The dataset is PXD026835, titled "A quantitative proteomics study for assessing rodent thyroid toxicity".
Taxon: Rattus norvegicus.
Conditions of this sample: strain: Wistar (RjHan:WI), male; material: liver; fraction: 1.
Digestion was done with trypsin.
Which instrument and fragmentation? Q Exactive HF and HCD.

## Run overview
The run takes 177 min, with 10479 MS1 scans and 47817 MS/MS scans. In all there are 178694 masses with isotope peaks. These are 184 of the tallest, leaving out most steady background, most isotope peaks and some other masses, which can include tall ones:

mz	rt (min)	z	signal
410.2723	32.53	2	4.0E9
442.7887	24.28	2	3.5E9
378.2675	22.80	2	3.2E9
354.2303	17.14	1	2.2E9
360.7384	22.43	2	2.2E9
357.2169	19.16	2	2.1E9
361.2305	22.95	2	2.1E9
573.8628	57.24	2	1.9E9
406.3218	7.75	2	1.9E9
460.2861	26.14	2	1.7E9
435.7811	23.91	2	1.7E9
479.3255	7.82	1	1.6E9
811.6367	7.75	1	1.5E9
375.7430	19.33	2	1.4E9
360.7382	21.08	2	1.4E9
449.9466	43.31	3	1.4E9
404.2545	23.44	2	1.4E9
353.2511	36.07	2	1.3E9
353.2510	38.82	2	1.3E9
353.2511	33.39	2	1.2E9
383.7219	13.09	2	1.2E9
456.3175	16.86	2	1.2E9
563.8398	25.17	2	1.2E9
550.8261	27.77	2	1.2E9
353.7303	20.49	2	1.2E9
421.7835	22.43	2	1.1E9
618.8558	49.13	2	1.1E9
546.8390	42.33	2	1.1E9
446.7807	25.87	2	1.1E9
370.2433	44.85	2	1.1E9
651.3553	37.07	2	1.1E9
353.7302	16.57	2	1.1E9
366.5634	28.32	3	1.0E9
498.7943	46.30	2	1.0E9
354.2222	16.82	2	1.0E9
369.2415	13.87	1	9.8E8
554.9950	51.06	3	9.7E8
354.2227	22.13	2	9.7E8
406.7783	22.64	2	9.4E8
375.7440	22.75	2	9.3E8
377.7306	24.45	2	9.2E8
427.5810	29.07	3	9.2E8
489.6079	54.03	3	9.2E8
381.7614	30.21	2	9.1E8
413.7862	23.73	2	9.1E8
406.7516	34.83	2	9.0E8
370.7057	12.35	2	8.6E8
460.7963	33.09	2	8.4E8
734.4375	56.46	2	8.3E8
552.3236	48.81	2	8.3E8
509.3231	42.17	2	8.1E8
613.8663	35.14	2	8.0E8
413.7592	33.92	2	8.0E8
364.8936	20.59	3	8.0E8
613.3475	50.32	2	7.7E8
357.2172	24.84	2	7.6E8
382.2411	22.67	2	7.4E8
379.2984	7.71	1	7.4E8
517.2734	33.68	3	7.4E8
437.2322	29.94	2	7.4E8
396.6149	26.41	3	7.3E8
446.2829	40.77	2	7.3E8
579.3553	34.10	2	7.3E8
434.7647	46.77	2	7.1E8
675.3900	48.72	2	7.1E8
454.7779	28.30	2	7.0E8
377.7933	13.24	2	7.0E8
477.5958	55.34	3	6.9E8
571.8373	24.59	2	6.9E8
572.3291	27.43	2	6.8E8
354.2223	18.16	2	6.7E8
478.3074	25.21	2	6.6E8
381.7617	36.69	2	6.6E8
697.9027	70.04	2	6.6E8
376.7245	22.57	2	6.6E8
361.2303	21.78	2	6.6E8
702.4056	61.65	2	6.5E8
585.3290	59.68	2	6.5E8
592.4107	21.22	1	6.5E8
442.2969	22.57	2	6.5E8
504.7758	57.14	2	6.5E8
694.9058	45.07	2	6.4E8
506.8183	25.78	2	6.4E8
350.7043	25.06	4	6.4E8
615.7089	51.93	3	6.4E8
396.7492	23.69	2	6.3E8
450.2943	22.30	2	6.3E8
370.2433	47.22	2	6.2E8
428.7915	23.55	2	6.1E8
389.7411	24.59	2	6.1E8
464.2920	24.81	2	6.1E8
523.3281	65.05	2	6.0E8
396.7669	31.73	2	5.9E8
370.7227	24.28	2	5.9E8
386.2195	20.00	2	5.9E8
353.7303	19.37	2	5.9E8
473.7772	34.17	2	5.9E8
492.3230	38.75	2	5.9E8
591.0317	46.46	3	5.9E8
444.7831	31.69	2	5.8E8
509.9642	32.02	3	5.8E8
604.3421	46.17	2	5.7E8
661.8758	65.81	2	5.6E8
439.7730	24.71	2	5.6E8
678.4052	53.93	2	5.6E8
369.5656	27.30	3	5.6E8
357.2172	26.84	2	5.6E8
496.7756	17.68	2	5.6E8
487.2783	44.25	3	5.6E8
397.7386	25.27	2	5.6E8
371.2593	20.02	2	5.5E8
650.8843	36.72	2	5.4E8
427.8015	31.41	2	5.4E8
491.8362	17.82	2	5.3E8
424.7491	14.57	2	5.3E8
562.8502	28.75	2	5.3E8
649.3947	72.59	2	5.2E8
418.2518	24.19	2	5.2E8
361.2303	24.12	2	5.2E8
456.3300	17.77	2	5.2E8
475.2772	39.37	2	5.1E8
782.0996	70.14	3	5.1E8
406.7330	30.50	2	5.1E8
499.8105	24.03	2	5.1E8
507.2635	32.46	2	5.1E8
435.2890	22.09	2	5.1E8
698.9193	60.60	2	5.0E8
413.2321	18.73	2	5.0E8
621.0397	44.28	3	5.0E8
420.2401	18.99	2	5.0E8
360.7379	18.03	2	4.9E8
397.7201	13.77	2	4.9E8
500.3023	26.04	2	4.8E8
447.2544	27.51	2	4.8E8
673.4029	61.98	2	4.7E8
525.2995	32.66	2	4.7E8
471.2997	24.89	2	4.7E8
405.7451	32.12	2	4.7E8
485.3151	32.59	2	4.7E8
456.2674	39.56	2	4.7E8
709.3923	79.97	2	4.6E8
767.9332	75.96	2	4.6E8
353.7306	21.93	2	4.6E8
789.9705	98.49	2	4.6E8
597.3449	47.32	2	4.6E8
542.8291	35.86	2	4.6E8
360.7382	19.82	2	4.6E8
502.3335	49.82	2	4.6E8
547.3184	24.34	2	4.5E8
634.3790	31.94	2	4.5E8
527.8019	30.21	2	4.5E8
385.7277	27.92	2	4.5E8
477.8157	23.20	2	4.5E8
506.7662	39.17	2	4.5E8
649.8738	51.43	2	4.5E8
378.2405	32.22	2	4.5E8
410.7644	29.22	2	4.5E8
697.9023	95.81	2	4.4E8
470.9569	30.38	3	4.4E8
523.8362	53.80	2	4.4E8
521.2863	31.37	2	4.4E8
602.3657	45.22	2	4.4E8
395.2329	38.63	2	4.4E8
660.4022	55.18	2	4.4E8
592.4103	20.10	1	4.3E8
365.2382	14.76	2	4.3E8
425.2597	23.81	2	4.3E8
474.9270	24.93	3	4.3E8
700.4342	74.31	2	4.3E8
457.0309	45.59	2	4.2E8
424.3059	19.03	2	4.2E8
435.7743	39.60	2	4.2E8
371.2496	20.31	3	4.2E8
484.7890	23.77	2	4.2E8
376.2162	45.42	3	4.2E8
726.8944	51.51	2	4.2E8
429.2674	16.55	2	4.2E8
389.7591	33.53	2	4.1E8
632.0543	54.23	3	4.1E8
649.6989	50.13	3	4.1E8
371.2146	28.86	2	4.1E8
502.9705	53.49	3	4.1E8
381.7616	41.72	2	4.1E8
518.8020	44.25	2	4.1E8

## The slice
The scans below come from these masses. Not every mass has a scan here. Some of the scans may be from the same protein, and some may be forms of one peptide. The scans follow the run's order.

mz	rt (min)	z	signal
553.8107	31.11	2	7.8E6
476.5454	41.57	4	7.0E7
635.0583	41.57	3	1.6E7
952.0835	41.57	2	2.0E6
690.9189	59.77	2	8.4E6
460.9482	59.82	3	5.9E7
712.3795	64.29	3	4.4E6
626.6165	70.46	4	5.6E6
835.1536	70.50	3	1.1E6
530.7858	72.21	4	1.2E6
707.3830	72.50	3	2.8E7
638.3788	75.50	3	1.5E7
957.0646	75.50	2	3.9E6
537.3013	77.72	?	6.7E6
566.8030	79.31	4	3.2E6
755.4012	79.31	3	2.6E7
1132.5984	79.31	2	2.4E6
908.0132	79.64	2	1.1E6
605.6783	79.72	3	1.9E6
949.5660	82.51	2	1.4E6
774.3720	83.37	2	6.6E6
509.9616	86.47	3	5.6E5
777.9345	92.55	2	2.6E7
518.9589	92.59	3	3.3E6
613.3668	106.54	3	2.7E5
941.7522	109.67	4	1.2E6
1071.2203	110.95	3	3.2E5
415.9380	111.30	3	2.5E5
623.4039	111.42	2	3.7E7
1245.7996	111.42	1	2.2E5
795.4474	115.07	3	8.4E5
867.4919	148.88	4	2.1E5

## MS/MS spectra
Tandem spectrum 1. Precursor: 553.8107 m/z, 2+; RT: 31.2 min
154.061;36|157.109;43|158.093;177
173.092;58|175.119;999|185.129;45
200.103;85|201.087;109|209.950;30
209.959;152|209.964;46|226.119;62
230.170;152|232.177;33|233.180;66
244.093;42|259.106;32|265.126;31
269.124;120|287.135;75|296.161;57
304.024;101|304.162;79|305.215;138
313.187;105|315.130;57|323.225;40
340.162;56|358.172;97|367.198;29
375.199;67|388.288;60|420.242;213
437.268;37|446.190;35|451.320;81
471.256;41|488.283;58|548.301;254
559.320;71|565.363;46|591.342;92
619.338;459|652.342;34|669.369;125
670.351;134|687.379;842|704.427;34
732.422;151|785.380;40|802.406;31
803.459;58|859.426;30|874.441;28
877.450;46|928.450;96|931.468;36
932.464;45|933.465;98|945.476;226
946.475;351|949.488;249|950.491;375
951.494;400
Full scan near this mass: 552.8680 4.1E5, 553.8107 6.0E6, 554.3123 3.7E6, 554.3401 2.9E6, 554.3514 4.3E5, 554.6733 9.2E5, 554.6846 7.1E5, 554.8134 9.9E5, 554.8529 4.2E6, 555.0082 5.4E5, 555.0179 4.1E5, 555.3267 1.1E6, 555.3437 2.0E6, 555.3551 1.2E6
Suggested sequence: (+304.21)-DQALAER
Match confidence: confident
From: Methylmalonyl-CoA mutase, mitochondrial (Mmut, D3ZKG1)
Interpreted peaks: y(1)-H2O 157.109 | y(1)-NH3 158.093 | internal AE-CO 173.092 | y(1) 175.119 | internal AL 185.129 | internal QA 200.103 | internal AE 201.087 | y(2)-NH3 287.135 | y(2) 304.162 | whole tag 305.215 | internal QAL 313.187 | y(3)-NH3 358.172 | y(3) 375.199 | b(1) 420.242 | y(4)-NH3 471.256 | y(4) 488.283 | b(2) 548.301 | y(5) 559.320 | a(3) 591.342 | b(3) 619.338 | y(6)-H2O 669.369 | y(6)-NH3 670.351 | y(6) 687.379 | a(4) 704.427 | b(4) 732.422 | b(5) 803.459

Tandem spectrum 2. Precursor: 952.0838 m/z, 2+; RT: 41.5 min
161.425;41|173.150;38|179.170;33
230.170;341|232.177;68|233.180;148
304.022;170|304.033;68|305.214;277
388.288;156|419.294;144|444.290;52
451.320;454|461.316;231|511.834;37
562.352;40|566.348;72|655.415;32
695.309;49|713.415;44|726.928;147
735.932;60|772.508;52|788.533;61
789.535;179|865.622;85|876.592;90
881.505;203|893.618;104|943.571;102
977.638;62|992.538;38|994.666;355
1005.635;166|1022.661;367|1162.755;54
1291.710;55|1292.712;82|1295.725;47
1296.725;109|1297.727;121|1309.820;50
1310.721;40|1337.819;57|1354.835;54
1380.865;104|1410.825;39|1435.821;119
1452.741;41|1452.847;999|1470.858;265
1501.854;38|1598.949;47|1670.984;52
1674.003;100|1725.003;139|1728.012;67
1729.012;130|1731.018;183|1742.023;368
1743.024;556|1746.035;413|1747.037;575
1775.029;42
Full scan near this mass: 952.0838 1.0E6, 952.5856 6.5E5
Suggested sequence: (+304.21)-RK(+304.21)EPAFDK(+304.21)
Match confidence: confident
From: Glycine N-methyltransferase (Gnmt, P13255)
Interpreted peaks: whole tag 305.214 | y(1) 451.320 | b(1) 461.316 | y(2) 566.348 | y(3) 713.415 | b(7)++ 726.928 | a(2) 865.622 | b(2)-NH3 876.592 | y(5) 881.505 | b(2) 893.618 | precursor-NH3++ 943.571 | y(6)-H2O 992.538 | a(3) 994.666 | b(3)-NH3 1005.635 | b(3) 1022.661 | a(6) 1309.820 | b(6) 1337.819 | b(7)-NH3 1435.821 | b(7) 1452.847

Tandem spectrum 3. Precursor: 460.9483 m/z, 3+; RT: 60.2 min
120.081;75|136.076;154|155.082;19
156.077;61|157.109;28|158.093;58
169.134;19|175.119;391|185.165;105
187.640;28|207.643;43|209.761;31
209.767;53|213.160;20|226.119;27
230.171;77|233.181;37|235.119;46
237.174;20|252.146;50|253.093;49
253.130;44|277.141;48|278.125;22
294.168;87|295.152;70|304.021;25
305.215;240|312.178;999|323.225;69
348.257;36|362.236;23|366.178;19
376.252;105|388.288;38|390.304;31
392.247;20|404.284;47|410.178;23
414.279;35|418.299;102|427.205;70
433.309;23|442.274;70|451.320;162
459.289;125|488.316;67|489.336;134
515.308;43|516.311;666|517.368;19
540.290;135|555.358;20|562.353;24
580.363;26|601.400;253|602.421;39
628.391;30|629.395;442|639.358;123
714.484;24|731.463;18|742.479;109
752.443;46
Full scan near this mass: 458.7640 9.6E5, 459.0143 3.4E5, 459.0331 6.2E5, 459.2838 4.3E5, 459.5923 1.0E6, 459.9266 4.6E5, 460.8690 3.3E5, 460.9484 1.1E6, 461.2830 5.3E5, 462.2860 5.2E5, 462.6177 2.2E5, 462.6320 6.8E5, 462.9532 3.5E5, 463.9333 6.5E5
Suggested sequence: (+304.21)-PGGLLVIDHR
Match confidence: confident
From: Glycine N-methyltransferase (Gnmt, P13255)
Interpreted peaks: y(1)-H2O 157.109 | y(1)-NH3 158.093 | y(1) 175.119 | internal LV-CO 185.165 | internal LV 213.160 | internal DH 253.093 | y(2)-H2O 294.168 | y(2)-NH3 295.152 | whole tag 305.215 | y(2) 312.178 | internal IDH 366.178 | y(3)-NH3 410.178 | y(3) 427.205 | b(2) 459.289 | a(3) 488.316 | b(3) 516.311 | y(4) 540.290 | a(4) 601.400 | b(4) 629.395 | y(5) 639.358 | a(5) 714.484 | b(5) 742.479 | y(6) 752.443

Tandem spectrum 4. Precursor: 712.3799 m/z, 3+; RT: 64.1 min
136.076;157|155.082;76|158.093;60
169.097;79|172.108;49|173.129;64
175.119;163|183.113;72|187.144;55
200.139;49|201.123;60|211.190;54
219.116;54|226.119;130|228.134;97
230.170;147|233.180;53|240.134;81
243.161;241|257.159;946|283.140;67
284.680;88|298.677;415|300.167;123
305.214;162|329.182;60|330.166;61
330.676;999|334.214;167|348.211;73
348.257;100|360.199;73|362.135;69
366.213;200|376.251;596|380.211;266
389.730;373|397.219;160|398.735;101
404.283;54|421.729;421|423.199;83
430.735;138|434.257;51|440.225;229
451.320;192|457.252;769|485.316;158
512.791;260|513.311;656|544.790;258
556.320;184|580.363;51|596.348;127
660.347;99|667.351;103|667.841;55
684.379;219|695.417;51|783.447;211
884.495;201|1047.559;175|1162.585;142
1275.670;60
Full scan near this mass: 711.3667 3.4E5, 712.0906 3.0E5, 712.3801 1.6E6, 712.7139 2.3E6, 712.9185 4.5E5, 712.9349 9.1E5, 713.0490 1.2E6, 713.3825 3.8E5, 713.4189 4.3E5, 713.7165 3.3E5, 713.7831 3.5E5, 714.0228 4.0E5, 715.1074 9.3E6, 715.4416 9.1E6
Suggested sequence: (+304.21)-AHM(+15.99)VTLDYTVQVPGAGR
Match confidence: confident
From: Glycine N-methyltransferase (Gnmt, P13255)
Interpreted peaks: imm Y 136.076 | internal PG 155.082 | y(1)-NH3 158.093 | internal VT-CO 173.129 | y(1) 175.119 | internal VT-H2O 183.113 | internal VQ-CO 200.139 | internal VT 201.123 | internal PGA 226.119 | internal VQ 228.134 | b(2)++ 257.159 | internal PGAG 283.140 | whole tag 305.214 | internal TVQ 329.182 | internal TLD 330.166 | b(3)++ 330.676 | a(1) 348.257 | y(4) 360.199 | b(1) 376.251 | b(4)++ 380.211 | b(5)-H2O++ 421.729 | b(5)++ 430.735 | y(5)-NH3 440.225 | y(5) 457.252 | a(2) 485.316 | b(2) 513.311 | b(7)++ 544.790 | y(6) 556.320 | b(3)-CH4SO 596.348 | b(3) 660.347 | y(7)-NH3 667.351 | b(9)-H2O++ 667.841 | y(7) 684.379 | b(4)-CH4SO 695.417 | y(8) 783.447 | y(9) 884.495 | y(10) 1047.559 | y(11) 1162.585 | y(12) 1275.670

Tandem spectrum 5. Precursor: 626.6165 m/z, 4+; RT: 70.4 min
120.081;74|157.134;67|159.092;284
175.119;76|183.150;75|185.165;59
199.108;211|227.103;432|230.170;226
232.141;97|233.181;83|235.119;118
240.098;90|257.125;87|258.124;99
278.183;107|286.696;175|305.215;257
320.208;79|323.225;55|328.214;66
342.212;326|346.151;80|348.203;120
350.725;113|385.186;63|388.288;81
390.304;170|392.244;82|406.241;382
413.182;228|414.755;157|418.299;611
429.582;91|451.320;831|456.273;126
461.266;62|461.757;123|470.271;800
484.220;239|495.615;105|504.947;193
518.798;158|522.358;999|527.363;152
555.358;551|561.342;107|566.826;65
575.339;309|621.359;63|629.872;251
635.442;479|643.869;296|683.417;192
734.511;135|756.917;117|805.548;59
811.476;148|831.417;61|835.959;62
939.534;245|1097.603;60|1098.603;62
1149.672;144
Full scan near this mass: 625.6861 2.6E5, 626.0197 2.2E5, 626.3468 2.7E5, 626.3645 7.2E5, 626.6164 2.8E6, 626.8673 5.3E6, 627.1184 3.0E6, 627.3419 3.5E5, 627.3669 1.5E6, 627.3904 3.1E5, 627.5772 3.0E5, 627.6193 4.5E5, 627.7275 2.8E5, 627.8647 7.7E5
Suggested sequence: (+304.21)-LHQQQPLHPEWAVLAK(+304.21)
Match confidence: confident
From: Methylmalonyl-CoA mutase, mitochondrial (Mmut, D3ZKG1)
Interpreted peaks: imm W 159.092 | internal PE-CO 199.108 | internal PE 227.103 | internal HP 235.119 | internal QQ 257.125 | internal WA 258.124 | b(2)++ 278.183 | whole tag 305.215 | b(3)++ 342.212 | internal PLH 348.203 | internal QQQ 385.186 | a(1) 390.304 | b(4)++ 406.241 | internal PEW 413.182 | b(1) 418.299 | b(8)+++ 429.582 | y(1) 451.320 | b(5)-H2O++ 461.266 | b(5)-NH3++ 461.757 | b(5)++ 470.271 | internal PEWA 484.220 | b(10)+++ 504.947 | b(6)++ 518.798 | y(2) 522.358 | a(2) 527.363 | b(2) 555.358 | b(7)-NH3++ 566.826 | b(7)++ 575.339 | y(3) 635.442 | b(8)++ 643.869 | b(3) 683.417 | y(4) 734.511 | b(10)++ 756.917 | y(5) 805.548 | b(4) 811.476 | b(5) 939.534 | b(7) 1149.672

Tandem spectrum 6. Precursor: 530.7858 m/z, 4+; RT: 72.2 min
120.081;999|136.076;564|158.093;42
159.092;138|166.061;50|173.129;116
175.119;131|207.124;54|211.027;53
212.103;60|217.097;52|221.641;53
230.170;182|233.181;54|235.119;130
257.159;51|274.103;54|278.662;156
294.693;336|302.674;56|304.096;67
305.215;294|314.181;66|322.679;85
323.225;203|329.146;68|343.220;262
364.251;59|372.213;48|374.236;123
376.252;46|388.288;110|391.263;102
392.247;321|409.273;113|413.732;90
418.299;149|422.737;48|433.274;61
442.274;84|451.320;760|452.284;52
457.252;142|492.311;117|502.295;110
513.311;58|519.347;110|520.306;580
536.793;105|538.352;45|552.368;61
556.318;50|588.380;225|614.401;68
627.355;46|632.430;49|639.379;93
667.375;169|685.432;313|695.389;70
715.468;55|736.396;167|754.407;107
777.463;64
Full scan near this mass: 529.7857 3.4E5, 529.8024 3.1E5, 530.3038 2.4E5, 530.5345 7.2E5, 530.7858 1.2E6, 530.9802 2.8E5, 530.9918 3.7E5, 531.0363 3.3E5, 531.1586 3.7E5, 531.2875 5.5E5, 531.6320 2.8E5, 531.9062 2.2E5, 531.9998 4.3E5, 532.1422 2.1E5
Suggested sequence: (+304.21)-AHMVTLDYTVQVPGAGR picked at isotope +1
Match confidence: possible
Competing matches: (+304.21)-AHMVTLDYTVQ(+0.98)VPGAGR - unlikely
Deamidation and a 13C precursor both add about 1 Da.
From: Glycine N-methyltransferase (Gnmt, P13255), if the peptide is right
Interpreted peaks, taking the likeliest candidate: imm Y 136.076 | y(1)-NH3 158.093 | y(1) 175.119 | b(2)++ 257.159 | y(6)++ 278.662 | whole tag 305.215 | b(3)++ 322.679 | b(4)++ 372.213 | b(1) 376.252 | b(5)-H2O++ 413.732 | b(5)++ 422.737 | y(5) 457.252 | b(2) 513.311 | b(7)++ 536.793 | y(6) 556.318

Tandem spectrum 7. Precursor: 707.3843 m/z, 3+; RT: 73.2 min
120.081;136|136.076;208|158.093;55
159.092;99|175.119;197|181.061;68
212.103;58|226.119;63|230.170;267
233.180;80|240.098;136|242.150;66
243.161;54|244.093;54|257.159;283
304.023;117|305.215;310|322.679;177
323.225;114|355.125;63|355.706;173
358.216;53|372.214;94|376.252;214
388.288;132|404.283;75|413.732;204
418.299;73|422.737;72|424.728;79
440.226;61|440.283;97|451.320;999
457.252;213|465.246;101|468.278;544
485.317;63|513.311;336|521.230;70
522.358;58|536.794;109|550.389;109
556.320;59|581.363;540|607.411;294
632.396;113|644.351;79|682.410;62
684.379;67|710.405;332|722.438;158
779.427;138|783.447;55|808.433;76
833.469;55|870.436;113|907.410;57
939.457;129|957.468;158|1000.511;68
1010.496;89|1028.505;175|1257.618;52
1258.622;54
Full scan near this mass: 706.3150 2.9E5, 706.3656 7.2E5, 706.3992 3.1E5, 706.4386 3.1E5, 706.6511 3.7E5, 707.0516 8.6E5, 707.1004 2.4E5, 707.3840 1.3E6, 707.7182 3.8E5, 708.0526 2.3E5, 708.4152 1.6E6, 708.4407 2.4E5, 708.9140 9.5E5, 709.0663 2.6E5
Suggested sequence: (+304.21)-AHMVTLDYTVQVPGAGR picked at isotope +1
Match confidence: confident
From: Glycine N-methyltransferase (Gnmt, P13255)
Interpreted peaks: imm Y 136.076 | y(1)-NH3 158.093 | y(1) 175.119 | internal PGA 226.119 | b(2)++ 257.159 | whole tag 305.215 | b(3)++ 322.679 | b(4)++ 372.214 | b(1) 376.252 | b(5)-H2O++ 413.732 | b(5)++ 422.737 | y(5)-NH3 440.226 | y(5) 457.252 | a(2) 485.317 | b(2) 513.311 | b(7)++ 536.794 | y(6) 556.320 | b(3) 644.351 | y(7) 684.379 | y(8) 783.447
Likely co-fragmented peptide: (+304.21)-YLEC(+57.02)SALQQDGVK(+304.21), 3+, precursor 707.05. Ions: y(1) 451.320 | y(2) 550.389 | b(2) 581.363 | y(3) 607.411 | b(3) 710.405 | y(4) 722.438 | b(4) 870.436 | b(5) 957.468 | b(6) 1028.505

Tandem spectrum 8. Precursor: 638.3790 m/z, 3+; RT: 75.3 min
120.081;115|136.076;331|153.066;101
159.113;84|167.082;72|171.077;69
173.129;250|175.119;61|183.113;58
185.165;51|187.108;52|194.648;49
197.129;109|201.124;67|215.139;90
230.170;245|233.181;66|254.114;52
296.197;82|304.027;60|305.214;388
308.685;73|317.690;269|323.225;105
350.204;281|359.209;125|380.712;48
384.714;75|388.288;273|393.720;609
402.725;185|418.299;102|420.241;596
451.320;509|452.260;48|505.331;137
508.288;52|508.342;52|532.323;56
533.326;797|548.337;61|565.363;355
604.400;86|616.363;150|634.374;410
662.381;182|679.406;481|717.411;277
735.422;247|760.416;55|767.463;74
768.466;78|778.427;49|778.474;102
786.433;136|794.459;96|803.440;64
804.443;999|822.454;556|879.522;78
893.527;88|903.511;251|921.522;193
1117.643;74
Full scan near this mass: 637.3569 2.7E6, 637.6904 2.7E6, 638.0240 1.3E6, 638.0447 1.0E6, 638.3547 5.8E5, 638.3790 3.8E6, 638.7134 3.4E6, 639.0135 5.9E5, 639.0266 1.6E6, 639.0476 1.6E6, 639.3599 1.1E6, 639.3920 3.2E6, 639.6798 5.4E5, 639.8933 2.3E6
Suggested sequence: (+304.21)-DITTSVLTVNNK(+304.21)
Match confidence: confident
From: Glycine N-methyltransferase (Gnmt, P13255)
Interpreted peaks: internal SV-CO 159.113 | internal TV-CO 173.129 | internal TV-H2O 183.113 | internal SV 187.108 | internal IT-H2O 197.129 | internal TV 201.124 | internal IT 215.139 | whole tag 305.214 | b(1) 420.241 | y(1) 451.320 | a(2) 505.331 | b(2) 533.326 | y(2)-NH3 548.337 | y(2) 565.363 | b(3)-H2O 616.363 | b(3) 634.374 | y(3)-NH3 662.381 | y(3) 679.406 | b(4)-H2O 717.411 | b(4) 735.422 | y(4) 778.474 | a(5) 794.459 | b(5)-H2O 804.443 | b(5) 822.454 | y(5) 879.522 | a(6) 893.527 | b(6)-H2O 903.511 | b(6) 921.522 | b(8)-H2O 1117.643

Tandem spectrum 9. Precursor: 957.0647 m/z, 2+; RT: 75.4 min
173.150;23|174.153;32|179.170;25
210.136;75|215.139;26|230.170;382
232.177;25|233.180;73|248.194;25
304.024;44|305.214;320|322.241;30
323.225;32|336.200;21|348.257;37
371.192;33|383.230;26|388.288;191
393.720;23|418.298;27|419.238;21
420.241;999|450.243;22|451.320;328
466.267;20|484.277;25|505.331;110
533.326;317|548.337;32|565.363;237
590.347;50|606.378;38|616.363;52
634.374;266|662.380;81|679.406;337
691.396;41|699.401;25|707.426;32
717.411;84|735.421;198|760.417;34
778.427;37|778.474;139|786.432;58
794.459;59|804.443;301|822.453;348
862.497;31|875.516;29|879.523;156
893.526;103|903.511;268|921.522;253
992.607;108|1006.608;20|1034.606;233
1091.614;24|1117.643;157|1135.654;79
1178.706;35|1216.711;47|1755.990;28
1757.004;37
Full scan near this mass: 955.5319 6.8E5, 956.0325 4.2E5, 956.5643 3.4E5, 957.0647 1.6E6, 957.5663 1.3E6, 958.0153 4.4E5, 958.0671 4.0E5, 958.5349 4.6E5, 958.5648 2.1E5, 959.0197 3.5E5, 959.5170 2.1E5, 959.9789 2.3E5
Same neutral mass as scan 8, at another charge and at about the same time. The peaks in common include that scan's b(4), b(5), b(6), y(1), y(2), y(3), y(4) and y(5).
Suggested sequence: (+304.21)-DITTSVLTVNNK(+304.21)
Match confidence: confident
From: Glycine N-methyltransferase (Gnmt, P13255)
Interpreted peaks: internal IT 215.139 | whole tag 305.214 | b(1) 420.241 | y(1) 451.320 | a(2) 505.331 | b(2) 533.326 | y(2)-NH3 548.337 | y(2) 565.363 | a(3) 606.378 | b(3)-H2O 616.363 | b(3) 634.374 | y(3)-NH3 662.380 | y(3) 679.406 | a(4) 707.426 | b(4)-H2O 717.411 | b(4) 735.421 | y(4) 778.474 | a(5) 794.459 | b(5)-H2O 804.443 | b(5) 822.453 | y(5)-NH3 862.497 | y(5) 879.523 | a(6) 893.526 | b(6)-H2O 903.511 | b(6) 921.522 | y(6) 992.607 | a(7) 1006.608 | b(7) 1034.606 | b(8)-H2O 1117.643 | b(8) 1135.654 | y(8) 1178.706 | b(9)-H2O 1216.711

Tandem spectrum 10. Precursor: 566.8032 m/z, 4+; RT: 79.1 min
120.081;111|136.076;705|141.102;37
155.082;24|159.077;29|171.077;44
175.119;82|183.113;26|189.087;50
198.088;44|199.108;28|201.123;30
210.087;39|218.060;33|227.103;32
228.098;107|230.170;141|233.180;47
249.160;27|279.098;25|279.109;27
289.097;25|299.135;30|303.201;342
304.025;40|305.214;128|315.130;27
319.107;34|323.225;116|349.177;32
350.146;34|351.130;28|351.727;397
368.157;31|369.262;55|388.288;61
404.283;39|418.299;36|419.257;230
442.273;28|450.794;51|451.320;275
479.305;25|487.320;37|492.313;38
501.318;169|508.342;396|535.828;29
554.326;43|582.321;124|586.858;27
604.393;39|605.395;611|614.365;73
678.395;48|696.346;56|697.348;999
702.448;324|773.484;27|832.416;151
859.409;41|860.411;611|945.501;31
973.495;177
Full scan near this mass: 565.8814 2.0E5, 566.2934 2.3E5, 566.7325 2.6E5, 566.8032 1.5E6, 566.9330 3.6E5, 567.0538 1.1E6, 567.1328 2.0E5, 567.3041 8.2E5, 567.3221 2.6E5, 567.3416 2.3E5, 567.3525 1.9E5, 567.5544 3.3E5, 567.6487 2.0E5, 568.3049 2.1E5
Suggested sequence: (+304.21)-NYDYILSTGC(+57.02)APPGK(+304.21)
Match confidence: confident
From: Glycine N-methyltransferase (Gnmt, P13255)
Interpreted peaks: imm Y 136.076 | internal PG 155.082 | internal TG 159.077 | internal ST-H2O 171.077 | internal LS-H2O 183.113 | internal ST 189.087 | internal LS 201.123 | internal GC(+57.02) 218.060 | internal YD 279.098 | internal GC(+57.02)A 289.097 | y(3)++ 303.201 | whole tag 305.214 | internal TGC(+57.02) 319.107 | y(4)++ 351.727 | b(1) 419.257 | y(1) 451.320 | y(2) 508.342 | a(2) 554.326 | b(2) 582.321 | y(3) 605.395 | b(3) 697.348 | y(4) 702.448 | y(5) 773.484 | a(4) 832.416 | b(4) 860.411 | a(5) 945.501 | b(5) 973.495

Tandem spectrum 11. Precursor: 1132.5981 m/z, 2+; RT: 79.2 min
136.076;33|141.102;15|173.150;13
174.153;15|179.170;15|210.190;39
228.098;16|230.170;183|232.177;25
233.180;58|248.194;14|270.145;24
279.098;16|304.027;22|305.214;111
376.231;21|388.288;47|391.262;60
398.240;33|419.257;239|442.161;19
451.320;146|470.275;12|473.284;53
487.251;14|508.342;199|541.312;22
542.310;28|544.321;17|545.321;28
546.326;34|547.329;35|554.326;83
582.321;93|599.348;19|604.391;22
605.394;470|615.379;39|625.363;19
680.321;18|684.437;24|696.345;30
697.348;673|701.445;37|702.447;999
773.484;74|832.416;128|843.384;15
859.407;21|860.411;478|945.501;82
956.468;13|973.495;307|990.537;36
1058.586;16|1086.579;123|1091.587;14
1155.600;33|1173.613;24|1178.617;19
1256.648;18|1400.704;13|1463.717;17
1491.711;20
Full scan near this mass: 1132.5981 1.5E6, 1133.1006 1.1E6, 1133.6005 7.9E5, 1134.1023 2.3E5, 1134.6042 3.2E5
Same neutral mass as scan 10, in a different charge state and at about the same time. Shared peaks include scan 10's b(3), b(4), b(5), y(1), y(2), y(3), y(4) and y(5).
Suggested sequence: (+304.21)-NYDYILSTGC(+57.02)APPGK(+304.21)
Match confidence: confident
From: Glycine N-methyltransferase (Gnmt, P13255)
Interpreted peaks: imm Y 136.076 | internal YD 279.098 | whole tag 305.214 | a(1) 391.262 | b(1) 419.257 | internal YDY 442.161 | y(1) 451.320 | y(2) 508.342 | a(2) 554.326 | b(2) 582.321 | y(3) 605.394 | b(3)-NH3 680.321 | y(4)-H2O 684.437 | b(3) 697.348 | y(4) 702.447 | y(5) 773.484 | a(4) 832.416 | b(4)-NH3 843.384 | b(4) 860.411 | a(5) 945.501 | b(5)-NH3 956.468 | b(5) 973.495 | y(7) 990.537 | a(6) 1058.586 | b(6) 1086.579 | y(8) 1091.587 | b(7)-H2O 1155.600 | b(7) 1173.613 | y(9) 1178.617 | b(8)-H2O 1256.648 | a(10) 1463.717 | b(10) 1491.711

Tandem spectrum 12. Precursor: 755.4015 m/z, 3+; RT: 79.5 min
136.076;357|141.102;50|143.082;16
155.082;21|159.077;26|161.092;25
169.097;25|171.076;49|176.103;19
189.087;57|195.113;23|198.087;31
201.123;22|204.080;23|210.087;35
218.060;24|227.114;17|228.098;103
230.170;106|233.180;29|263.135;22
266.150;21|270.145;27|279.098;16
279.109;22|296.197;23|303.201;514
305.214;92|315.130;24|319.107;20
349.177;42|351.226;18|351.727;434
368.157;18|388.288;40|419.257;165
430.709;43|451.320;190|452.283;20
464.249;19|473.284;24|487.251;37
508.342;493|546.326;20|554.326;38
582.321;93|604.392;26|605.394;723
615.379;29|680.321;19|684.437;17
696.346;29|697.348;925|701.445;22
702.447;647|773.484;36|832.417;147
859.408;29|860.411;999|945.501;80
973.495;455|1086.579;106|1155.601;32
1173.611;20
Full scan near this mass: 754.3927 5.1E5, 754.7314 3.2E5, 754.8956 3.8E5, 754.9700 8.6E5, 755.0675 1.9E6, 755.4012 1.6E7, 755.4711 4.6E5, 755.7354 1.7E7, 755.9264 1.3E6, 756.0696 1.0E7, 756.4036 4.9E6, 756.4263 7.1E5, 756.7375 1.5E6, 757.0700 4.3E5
The same neutral mass as scan 10, in a different charge state and at about the same time. The peaks in common include that scan's b(5), y(1), y(2), y(3), y(3)++, y(4), y(4)++ and y(5).
Suggested sequence: (+304.21)-NYDYILSTGC(+57.02)APPGK(+304.21)
Match confidence: confident
From: Glycine N-methyltransferase (Gnmt, P13255)
Interpreted peaks: imm Y 136.076 | internal AP-CO 141.102 | internal PG 155.082 | internal TG 159.077 | internal ST-CO 161.092 | internal AP 169.097 | internal ST-H2O 171.076 | internal ST 189.087 | internal PP 195.113 | internal LS 201.123 | internal GC(+57.02) 218.060 | internal APP 266.150 | internal YD 279.098 | y(3)++ 303.201 | whole tag 305.214 | internal TGC(+57.02) 319.107 | y(4)++ 351.727 | b(1) 419.257 | y(1) 451.320 | y(2) 508.342 | a(2) 554.326 | b(2) 582.321 | y(3) 605.394 | b(3)-NH3 680.321 | y(4)-H2O 684.437 | b(3) 697.348 | y(4) 702.447 | y(5) 773.484 | a(4) 832.417 | b(4) 860.411 | a(5) 945.501 | b(5) 973.495 | b(6) 1086.579 | b(7)-H2O 1155.601 | b(7) 1173.611

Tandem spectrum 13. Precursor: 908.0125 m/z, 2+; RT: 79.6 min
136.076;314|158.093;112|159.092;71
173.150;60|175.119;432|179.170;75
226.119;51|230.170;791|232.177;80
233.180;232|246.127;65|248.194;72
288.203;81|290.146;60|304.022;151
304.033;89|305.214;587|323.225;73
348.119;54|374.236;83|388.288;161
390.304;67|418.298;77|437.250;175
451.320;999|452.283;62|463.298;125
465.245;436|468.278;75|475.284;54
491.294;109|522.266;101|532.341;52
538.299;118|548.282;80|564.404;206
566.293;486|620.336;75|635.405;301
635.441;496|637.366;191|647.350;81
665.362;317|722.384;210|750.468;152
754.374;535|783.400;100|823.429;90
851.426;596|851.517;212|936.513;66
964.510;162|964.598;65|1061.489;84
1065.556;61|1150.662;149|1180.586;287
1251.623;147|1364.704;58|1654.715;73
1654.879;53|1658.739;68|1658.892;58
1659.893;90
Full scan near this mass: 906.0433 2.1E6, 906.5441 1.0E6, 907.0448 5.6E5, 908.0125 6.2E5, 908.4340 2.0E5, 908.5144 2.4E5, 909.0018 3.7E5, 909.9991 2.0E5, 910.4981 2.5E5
Suggested sequence: (+304.21)-C(+57.02)TVGEITDALK(+304.21)
Match confidence: confident
From: Methylmalonyl-CoA mutase, mitochondrial (Mmut, D3ZKG1)
Interpreted peaks: whole tag 305.214 | a(1) 437.250 | y(1) 451.320 | b(1) 465.245 | a(2) 538.299 | b(2)-H2O 548.282 | y(2) 564.404 | b(2) 566.293 | y(3) 635.441 | a(3) 637.366 | b(3)-H2O 647.350 | b(3) 665.362 | b(4) 722.384 | y(4) 750.468 | a(5) 823.429 | b(5) 851.426 | y(5) 851.517 | a(6) 936.513 | b(6) 964.510 | y(6) 964.598 | b(7) 1065.556 | y(8) 1150.662 | b(8) 1180.586 | b(9) 1251.623 | b(10) 1364.704

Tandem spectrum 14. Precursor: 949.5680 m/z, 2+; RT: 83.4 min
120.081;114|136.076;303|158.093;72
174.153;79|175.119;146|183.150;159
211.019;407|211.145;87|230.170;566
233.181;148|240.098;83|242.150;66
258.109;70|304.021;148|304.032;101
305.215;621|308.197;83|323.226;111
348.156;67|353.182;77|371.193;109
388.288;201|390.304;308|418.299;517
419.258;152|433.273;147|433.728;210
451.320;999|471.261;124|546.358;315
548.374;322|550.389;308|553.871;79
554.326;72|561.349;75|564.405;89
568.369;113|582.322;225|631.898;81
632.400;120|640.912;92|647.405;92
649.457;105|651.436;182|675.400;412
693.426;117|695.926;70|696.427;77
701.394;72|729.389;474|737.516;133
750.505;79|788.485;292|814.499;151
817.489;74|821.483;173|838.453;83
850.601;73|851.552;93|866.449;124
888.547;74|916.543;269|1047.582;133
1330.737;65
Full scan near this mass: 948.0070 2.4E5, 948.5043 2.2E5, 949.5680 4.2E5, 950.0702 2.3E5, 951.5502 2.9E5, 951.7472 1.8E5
Suggested sequence: (+304.21)-IQELQMTTVVK(+304.21)
Match confidence: confident
From: Threonine synthase-like 2 (Thnsl2, Q5M7T9)
Interpreted peaks: whole tag 305.215 | internal QEL-H2O 353.182 | internal QEL 371.193 | a(1) 390.304 | b(1) 418.299 | y(1) 451.320 | b(2) 546.358 | y(2) 550.389 | a(3) 647.405 | y(3) 649.457 | b(3) 675.400 | y(4) 750.505 | b(4) 788.485 | y(5) 851.552 | a(5) 888.547 | b(5) 916.543 | b(6) 1047.582 | b(9)-H2O 1330.737

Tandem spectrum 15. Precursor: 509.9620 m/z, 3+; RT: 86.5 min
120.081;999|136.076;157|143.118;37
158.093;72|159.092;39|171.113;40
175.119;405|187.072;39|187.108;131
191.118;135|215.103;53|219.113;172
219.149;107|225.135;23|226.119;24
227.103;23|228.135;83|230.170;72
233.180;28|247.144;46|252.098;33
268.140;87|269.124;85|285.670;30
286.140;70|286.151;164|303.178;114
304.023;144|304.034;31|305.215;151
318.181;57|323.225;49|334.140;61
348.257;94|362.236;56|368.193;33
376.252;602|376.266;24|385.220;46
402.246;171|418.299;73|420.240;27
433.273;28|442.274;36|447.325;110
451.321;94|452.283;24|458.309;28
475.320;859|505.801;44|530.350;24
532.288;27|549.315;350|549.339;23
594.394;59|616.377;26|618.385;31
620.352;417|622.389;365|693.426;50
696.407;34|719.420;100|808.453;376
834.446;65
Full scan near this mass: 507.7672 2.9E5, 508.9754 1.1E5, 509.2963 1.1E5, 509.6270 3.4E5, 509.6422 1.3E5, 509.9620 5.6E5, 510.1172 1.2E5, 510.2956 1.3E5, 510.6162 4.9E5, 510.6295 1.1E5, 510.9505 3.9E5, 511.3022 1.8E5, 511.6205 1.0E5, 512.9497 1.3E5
Suggested sequence: (+304.21)-AVFADVAFVQR picked at isotope +1
Match confidence: confident
From: Threonine synthase-like 2 (Thnsl2, Q5M7T9)
Interpreted peaks: imm F 120.081 | internal VA-CO 143.118 | y(1)-NH3 158.093 | internal VA 171.113 | y(1) 175.119 | internal AD 187.072 | internal DV-CO 187.108 | internal FA-CO 191.118 | internal DV 215.103 | internal FA 219.113 | internal VF-CO 219.149 | internal VQ 228.135 | internal VF 247.144 | internal ADV 286.140 | y(2)-NH3 286.151 | y(2) 303.178 | whole tag 305.215 | internal VFA 318.181 | internal FAD 334.140 | a(1) 348.257 | b(1) 376.252 | y(3)-NH3 385.220 | y(3) 402.246 | a(2) 447.325 | b(2) 475.320 | y(4)-NH3 532.288 | y(4) 549.315 | a(3) 594.394 | y(5) 620.352 | b(3) 622.389 | b(4) 693.426 | y(6) 719.420 | b(5) 808.453 | y(7) 834.446

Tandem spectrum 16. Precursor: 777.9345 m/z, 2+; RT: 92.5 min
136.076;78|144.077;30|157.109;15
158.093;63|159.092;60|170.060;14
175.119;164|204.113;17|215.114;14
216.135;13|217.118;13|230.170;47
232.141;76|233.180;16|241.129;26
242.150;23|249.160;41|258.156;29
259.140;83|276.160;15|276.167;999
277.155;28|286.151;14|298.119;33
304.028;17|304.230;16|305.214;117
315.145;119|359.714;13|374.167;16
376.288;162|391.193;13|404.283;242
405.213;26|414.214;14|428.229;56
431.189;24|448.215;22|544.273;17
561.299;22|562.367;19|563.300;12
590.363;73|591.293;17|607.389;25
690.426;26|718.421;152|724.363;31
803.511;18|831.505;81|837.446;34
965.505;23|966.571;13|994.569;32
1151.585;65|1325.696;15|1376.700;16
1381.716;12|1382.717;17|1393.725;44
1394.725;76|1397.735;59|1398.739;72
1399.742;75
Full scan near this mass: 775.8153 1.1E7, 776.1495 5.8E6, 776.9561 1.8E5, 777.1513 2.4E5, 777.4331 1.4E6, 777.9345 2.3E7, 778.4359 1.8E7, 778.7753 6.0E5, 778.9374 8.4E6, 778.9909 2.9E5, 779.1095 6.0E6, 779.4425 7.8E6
Suggested sequence: (+304.21)-VWQLYIGDTR
Match confidence: confident
From: Glycine N-methyltransferase (Gnmt, P13255)
Interpreted peaks: imm Y 136.076 | y(1)-H2O 157.109 | y(1)-NH3 158.093 | imm W 159.092 | y(1) 175.119 | internal QL 242.150 | internal LY-CO 249.160 | y(2)-H2O 258.156 | y(2)-NH3 259.140 | y(2) 276.167 | internal LY 277.155 | whole tag 305.214 | internal WQ 315.145 | y(3)-NH3 374.167 | a(1) 376.288 | y(3) 391.193 | b(1) 404.283 | internal QLY 405.213 | internal WQL 428.229 | y(4)-NH3 431.189 | y(4) 448.215 | y(5)-NH3 544.273 | y(5) 561.299 | a(2) 562.367 | b(2) 590.363 | internal WQLY 591.293 | a(3) 690.426 | b(3) 718.421 | y(6) 724.363 | a(4) 803.511 | b(4) 831.505 | y(7) 837.446 | y(8) 965.505 | a(5) 966.571 | b(5) 994.569 | y(9) 1151.585

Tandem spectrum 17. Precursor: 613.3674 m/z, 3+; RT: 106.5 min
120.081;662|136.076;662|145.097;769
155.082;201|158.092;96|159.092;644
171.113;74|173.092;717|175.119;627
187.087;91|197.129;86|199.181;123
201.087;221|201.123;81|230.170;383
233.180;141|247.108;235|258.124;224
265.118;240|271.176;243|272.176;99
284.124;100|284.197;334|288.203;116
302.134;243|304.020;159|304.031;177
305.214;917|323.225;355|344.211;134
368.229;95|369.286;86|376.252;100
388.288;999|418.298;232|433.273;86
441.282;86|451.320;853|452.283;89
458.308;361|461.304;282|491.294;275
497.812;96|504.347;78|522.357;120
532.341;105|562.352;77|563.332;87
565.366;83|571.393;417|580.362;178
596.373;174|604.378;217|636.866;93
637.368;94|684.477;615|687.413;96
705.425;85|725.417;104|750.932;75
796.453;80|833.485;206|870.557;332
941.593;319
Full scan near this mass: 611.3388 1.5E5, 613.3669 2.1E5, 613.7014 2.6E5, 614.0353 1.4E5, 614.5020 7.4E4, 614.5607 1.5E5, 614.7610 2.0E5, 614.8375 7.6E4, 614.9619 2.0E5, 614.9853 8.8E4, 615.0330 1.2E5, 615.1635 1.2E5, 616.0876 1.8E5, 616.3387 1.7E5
Suggested sequence: TAEYK(+304.21)AWLLGLLR
Match confidence: confident
From: Glycine N-methyltransferase (Gnmt, P13255)
Interpreted peaks: imm Y 136.076 | a(2) 145.097 | b(2)-H2O 155.082 | y(1)-NH3 158.092 | imm W 159.092 | b(2) 173.092 | y(1) 175.119 | y(2)-NH3 271.176 | b(3)-H2O 284.124 | internal LLG 284.197 | y(2) 288.203 | b(3) 302.134 | whole tag 305.214 | y(4)-NH3 441.282 | y(4) 458.308 | y(5) 571.393 | y(6) 684.477 | internal EYK(+304.21) 725.417 | internal AEYK(+304.21) 796.453 | y(7) 870.557 | y(8) 941.593

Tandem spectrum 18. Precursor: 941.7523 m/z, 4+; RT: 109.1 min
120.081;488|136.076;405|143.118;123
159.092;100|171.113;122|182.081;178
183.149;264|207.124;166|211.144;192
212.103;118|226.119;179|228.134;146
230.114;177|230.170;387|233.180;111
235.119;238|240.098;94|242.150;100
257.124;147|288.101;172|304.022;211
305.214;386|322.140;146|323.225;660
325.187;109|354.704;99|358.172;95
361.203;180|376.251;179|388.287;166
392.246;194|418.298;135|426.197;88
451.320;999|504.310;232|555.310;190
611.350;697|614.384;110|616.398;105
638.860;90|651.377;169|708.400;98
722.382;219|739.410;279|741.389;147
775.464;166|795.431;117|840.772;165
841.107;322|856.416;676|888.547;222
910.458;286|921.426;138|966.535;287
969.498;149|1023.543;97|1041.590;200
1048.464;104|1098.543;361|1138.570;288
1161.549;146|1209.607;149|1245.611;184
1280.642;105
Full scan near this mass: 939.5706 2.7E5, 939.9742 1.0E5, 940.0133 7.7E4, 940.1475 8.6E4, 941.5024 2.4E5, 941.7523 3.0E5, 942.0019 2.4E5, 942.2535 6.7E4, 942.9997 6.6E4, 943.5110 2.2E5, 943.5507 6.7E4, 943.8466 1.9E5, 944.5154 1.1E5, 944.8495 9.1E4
Suggested sequence: none found

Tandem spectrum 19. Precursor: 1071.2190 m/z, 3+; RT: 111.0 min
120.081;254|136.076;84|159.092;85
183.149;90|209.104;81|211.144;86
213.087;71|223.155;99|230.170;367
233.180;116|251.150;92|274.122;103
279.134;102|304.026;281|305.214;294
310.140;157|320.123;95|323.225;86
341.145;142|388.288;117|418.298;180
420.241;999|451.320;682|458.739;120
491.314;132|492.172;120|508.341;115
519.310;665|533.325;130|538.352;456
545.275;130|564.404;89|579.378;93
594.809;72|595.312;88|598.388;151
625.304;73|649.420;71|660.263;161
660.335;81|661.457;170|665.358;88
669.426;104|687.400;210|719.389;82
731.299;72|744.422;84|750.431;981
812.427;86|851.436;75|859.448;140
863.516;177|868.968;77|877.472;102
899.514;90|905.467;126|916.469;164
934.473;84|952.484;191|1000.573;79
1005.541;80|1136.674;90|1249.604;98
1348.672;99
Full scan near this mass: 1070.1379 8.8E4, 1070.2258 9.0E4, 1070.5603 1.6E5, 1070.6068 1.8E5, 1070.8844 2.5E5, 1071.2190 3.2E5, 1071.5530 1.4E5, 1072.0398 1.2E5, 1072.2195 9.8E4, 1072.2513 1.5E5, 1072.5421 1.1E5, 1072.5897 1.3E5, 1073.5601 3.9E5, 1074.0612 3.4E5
Suggested sequence: (+304.21)-DVPAGDGFDAVIC(+57.02)LGNSFAHLPDSK(+304.21) picked at isotope +1
Match confidence: confident
From: Glycine N-methyltransferase (Gnmt, P13255)
Interpreted peaks: imm F 120.081 | internal LP-CO 183.149 | internal AH 209.104 | internal LP 211.144 | internal PD 213.087 | internal HL-CO 223.155 | internal HL 251.150 | internal IC(+57.02) 274.122 | whole tag 305.214 | internal DGF 320.123 | internal PAGD 341.145 | b(1) 420.241 | y(1) 451.320 | a(2) 491.314 | b(2) 519.310 | y(2) 538.352 | b(4) 687.400 | b(5) 744.422 | y(4) 750.431 | b(6) 859.448 | y(5) 863.516 | b(7) 916.469 | y(6) 1000.573 | b(10) 1249.604 | b(11) 1348.672

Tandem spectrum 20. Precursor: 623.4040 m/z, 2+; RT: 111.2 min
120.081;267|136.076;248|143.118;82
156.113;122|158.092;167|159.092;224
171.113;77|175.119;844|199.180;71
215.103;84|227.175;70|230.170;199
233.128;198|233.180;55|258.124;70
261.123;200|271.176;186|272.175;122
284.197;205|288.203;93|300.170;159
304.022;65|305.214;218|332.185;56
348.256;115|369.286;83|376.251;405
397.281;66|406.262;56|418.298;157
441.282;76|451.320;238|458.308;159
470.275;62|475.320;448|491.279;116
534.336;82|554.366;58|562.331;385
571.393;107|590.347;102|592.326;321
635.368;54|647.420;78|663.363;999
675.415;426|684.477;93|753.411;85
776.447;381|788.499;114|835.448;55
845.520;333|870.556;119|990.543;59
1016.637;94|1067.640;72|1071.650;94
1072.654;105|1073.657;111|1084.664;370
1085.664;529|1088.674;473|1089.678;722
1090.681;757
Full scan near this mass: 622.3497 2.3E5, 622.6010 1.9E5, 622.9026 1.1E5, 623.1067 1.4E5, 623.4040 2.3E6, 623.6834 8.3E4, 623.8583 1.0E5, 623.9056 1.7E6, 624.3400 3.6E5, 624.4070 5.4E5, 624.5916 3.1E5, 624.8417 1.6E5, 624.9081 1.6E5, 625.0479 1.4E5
Against scan 17, the neutral mass is about 592.29 Da lighter. The peaks in common include scan 17's y(1), y(2), y(4), y(5), y(6) and y(7).
Suggested sequence: (+304.21)-AWLLGLLR
Match confidence: confident
From: Glycine N-methyltransferase (Gnmt, P13255)
Interpreted peaks: y(1)-NH3 158.092 | imm W 159.092 | y(1) 175.119 | y(2)-NH3 271.176 | internal LLG 284.197 | y(2) 288.203 | whole tag 305.214 | a(1) 348.256 | b(1) 376.251 | internal LLGL 397.281 | y(4)-NH3 441.282 | y(4) 458.308 | internal WLLG 470.275 | a(2) 534.336 | y(5)-NH3 554.366 | b(2) 562.331 | y(5) 571.393 | a(3) 647.420 | b(3) 675.415 | y(6) 684.477 | b(4) 788.499 | b(5) 845.520 | y(7) 870.556

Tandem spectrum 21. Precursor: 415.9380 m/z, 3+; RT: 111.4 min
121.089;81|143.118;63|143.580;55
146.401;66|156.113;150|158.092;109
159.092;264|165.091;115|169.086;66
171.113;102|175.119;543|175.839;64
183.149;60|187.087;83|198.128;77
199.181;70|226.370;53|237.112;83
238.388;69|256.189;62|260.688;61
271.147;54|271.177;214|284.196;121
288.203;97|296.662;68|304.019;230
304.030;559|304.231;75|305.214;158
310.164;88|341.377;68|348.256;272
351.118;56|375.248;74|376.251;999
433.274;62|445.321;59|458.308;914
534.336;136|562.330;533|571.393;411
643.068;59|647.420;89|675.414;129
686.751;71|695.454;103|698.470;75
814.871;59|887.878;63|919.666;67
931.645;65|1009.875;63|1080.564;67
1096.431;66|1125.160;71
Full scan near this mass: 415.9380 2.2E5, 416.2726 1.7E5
Same neutral mass as scan 20, in a different charge state and at about the same time. Shared peaks include that scan's b(1), b(2), b(3), y(1), y(2), y(4) and y(5).
Suggested sequence: (+304.21)-AWLLGLLR
Match confidence: confident
From: Glycine N-methyltransferase (Gnmt, P13255)
Interpreted peaks: internal LG-CO 143.118 | y(1)-NH3 158.092 | imm W 159.092 | internal LG 171.113 | y(1) 175.119 | y(2)-NH3 271.177 | internal LLG 284.196 | y(2) 288.203 | whole tag 305.214 | a(1) 348.256 | b(1) 376.251 | y(4) 458.308 | a(2) 534.336 | b(2) 562.330 | y(5) 571.393 | a(3) 647.420 | b(3) 675.414

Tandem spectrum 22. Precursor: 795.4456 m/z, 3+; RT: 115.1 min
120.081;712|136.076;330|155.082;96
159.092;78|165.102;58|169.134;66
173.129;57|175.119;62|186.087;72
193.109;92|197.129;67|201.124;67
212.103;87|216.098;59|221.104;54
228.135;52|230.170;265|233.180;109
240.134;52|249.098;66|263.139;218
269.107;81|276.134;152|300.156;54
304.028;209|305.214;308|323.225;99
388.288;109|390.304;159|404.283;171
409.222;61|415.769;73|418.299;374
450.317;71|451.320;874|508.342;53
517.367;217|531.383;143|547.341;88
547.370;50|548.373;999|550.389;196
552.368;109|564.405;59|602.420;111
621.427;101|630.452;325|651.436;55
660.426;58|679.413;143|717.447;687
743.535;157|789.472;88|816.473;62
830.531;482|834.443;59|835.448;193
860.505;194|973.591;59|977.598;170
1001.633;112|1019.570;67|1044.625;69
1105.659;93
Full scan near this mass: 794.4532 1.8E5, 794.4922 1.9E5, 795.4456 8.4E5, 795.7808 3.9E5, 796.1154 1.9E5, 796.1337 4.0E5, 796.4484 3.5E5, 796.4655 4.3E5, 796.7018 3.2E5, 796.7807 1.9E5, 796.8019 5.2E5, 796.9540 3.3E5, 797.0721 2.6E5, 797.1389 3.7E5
Suggested sequence: (+304.21)-IIADIFQYTAQHMPK(+304.21)
Match confidence: confident
From: Methylmalonyl-CoA mutase, mitochondrial (Mmut, D3ZKG1)
Interpreted peaks: imm F 120.081 | imm Y 136.076 | internal HM 269.107 | internal FQ 276.134 | internal IAD 300.156 | whole tag 305.214 | a(1) 390.304 | b(1) 418.299 | y(1) 451.320 | b(2) 531.383 | y(2) 548.373 | b(3) 602.420 | y(3) 679.413 | b(4) 717.447 | y(4) 816.473 | b(5) 830.531 | y(11)++ 834.443 | b(6) 977.598 | b(7) 1105.659

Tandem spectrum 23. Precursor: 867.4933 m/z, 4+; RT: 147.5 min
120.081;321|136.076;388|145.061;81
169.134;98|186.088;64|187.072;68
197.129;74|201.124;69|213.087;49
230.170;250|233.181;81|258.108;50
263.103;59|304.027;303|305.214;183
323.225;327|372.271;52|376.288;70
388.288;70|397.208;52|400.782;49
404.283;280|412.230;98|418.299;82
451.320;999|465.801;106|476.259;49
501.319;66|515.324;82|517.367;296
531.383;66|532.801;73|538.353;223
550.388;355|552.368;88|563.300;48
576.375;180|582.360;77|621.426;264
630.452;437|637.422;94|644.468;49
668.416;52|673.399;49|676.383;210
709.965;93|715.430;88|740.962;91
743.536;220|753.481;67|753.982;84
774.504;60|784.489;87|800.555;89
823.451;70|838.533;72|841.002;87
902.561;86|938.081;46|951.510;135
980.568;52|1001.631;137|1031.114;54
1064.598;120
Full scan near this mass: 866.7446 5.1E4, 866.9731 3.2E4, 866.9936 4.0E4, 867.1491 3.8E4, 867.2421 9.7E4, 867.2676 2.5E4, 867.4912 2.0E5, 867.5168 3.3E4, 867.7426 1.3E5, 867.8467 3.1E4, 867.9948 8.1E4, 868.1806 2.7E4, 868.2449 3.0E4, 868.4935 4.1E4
Suggested sequence: no peptide assigned

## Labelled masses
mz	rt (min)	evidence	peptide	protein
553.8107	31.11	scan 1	(+304.21)-DQALAER	Mmut
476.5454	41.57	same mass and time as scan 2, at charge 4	(+304.21)-RK(+304.21)EPAFDK(+304.21)	Gnmt
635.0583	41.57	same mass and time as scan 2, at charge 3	(+304.21)-RK(+304.21)EPAFDK(+304.21)	Gnmt
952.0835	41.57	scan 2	(+304.21)-RK(+304.21)EPAFDK(+304.21)	Gnmt
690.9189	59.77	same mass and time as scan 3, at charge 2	(+304.21)-PGGLLVIDHR	Gnmt
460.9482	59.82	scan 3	(+304.21)-PGGLLVIDHR	Gnmt
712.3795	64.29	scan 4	(+304.21)-AHM(+15.99)VTLDYTVQVPGAGR	Gnmt
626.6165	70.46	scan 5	(+304.21)-LHQQQPLHPEWAVLAK(+304.21)	Mmut
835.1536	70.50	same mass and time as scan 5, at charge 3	(+304.21)-LHQQQPLHPEWAVLAK(+304.21)	Mmut
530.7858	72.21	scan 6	(+304.21)-AHMVTLDYTVQVPGAGR picked at isotope +1 (only a guess)	Gnmt, if the peptide is right
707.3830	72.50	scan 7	(+304.21)-AHMVTLDYTVQVPGAGR picked at isotope +1	Gnmt
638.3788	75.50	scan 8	(+304.21)-DITTSVLTVNNK(+304.21)	Gnmt
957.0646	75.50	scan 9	(+304.21)-DITTSVLTVNNK(+304.21)	Gnmt
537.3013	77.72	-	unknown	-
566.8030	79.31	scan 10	(+304.21)-NYDYILSTGC(+57.02)APPGK(+304.21)	Gnmt
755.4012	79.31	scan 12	(+304.21)-NYDYILSTGC(+57.02)APPGK(+304.21)	Gnmt
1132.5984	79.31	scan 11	(+304.21)-NYDYILSTGC(+57.02)APPGK(+304.21)	Gnmt
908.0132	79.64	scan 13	(+304.21)-C(+57.02)TVGEITDALK(+304.21)	Mmut
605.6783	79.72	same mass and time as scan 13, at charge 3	(+304.21)-C(+57.02)TVGEITDALK(+304.21)	Mmut
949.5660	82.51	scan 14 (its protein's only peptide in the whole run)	(+304.21)-IQELQMTTVVK(+304.21)	Thnsl2 (rests on one peptide)
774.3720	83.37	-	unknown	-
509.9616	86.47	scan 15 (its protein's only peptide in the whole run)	(+304.21)-AVFADVAFVQR picked at isotope +1	Thnsl2 (rests on one peptide)
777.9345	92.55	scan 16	(+304.21)-VWQLYIGDTR	Gnmt
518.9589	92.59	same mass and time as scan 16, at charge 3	(+304.21)-VWQLYIGDTR	Gnmt
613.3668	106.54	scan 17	TAEYK(+304.21)AWLLGLLR	Gnmt
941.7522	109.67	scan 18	unknown	-
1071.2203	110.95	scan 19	(+304.21)-DVPAGDGFDAVIC(+57.02)LGNSFAHLPDSK(+304.21) picked at isotope +1	Gnmt
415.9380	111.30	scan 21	(+304.21)-AWLLGLLR	Gnmt
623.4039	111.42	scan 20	(+304.21)-AWLLGLLR	Gnmt
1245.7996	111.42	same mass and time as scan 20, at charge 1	(+304.21)-AWLLGLLR	Gnmt
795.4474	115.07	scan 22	(+304.21)-IIADIFQYTAQHMPK(+304.21)	Mmut
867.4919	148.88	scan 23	unknown	-

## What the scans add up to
- Scans 1, 5, 13 and 22: 4 peptides of Methylmalonyl-CoA mutase, mitochondrial (Mmut, D3ZKG1). These scans cover residues 116-131, 324-338, 609-615 and 643-653 of its 833 residues.
- Scans 2, 3, 4, 7, 8, 9, 10, 11, 12, 16, 17, 19, 20 and 21: 9 peptides of Glycine N-methyltransferase (Gnmt, P13255). These scans cover residues 30-39, 42-54, 103-110, 124-148, 167-191 and 202-230 of its 293 residues. Scan 6 may belong here too.
- Scans 14 and 15: 2 peptides of Threonine synthase-like 2 (Thnsl2, Q5M7T9). These scans cover residues 173-183 and 204-214 of its 485 residues.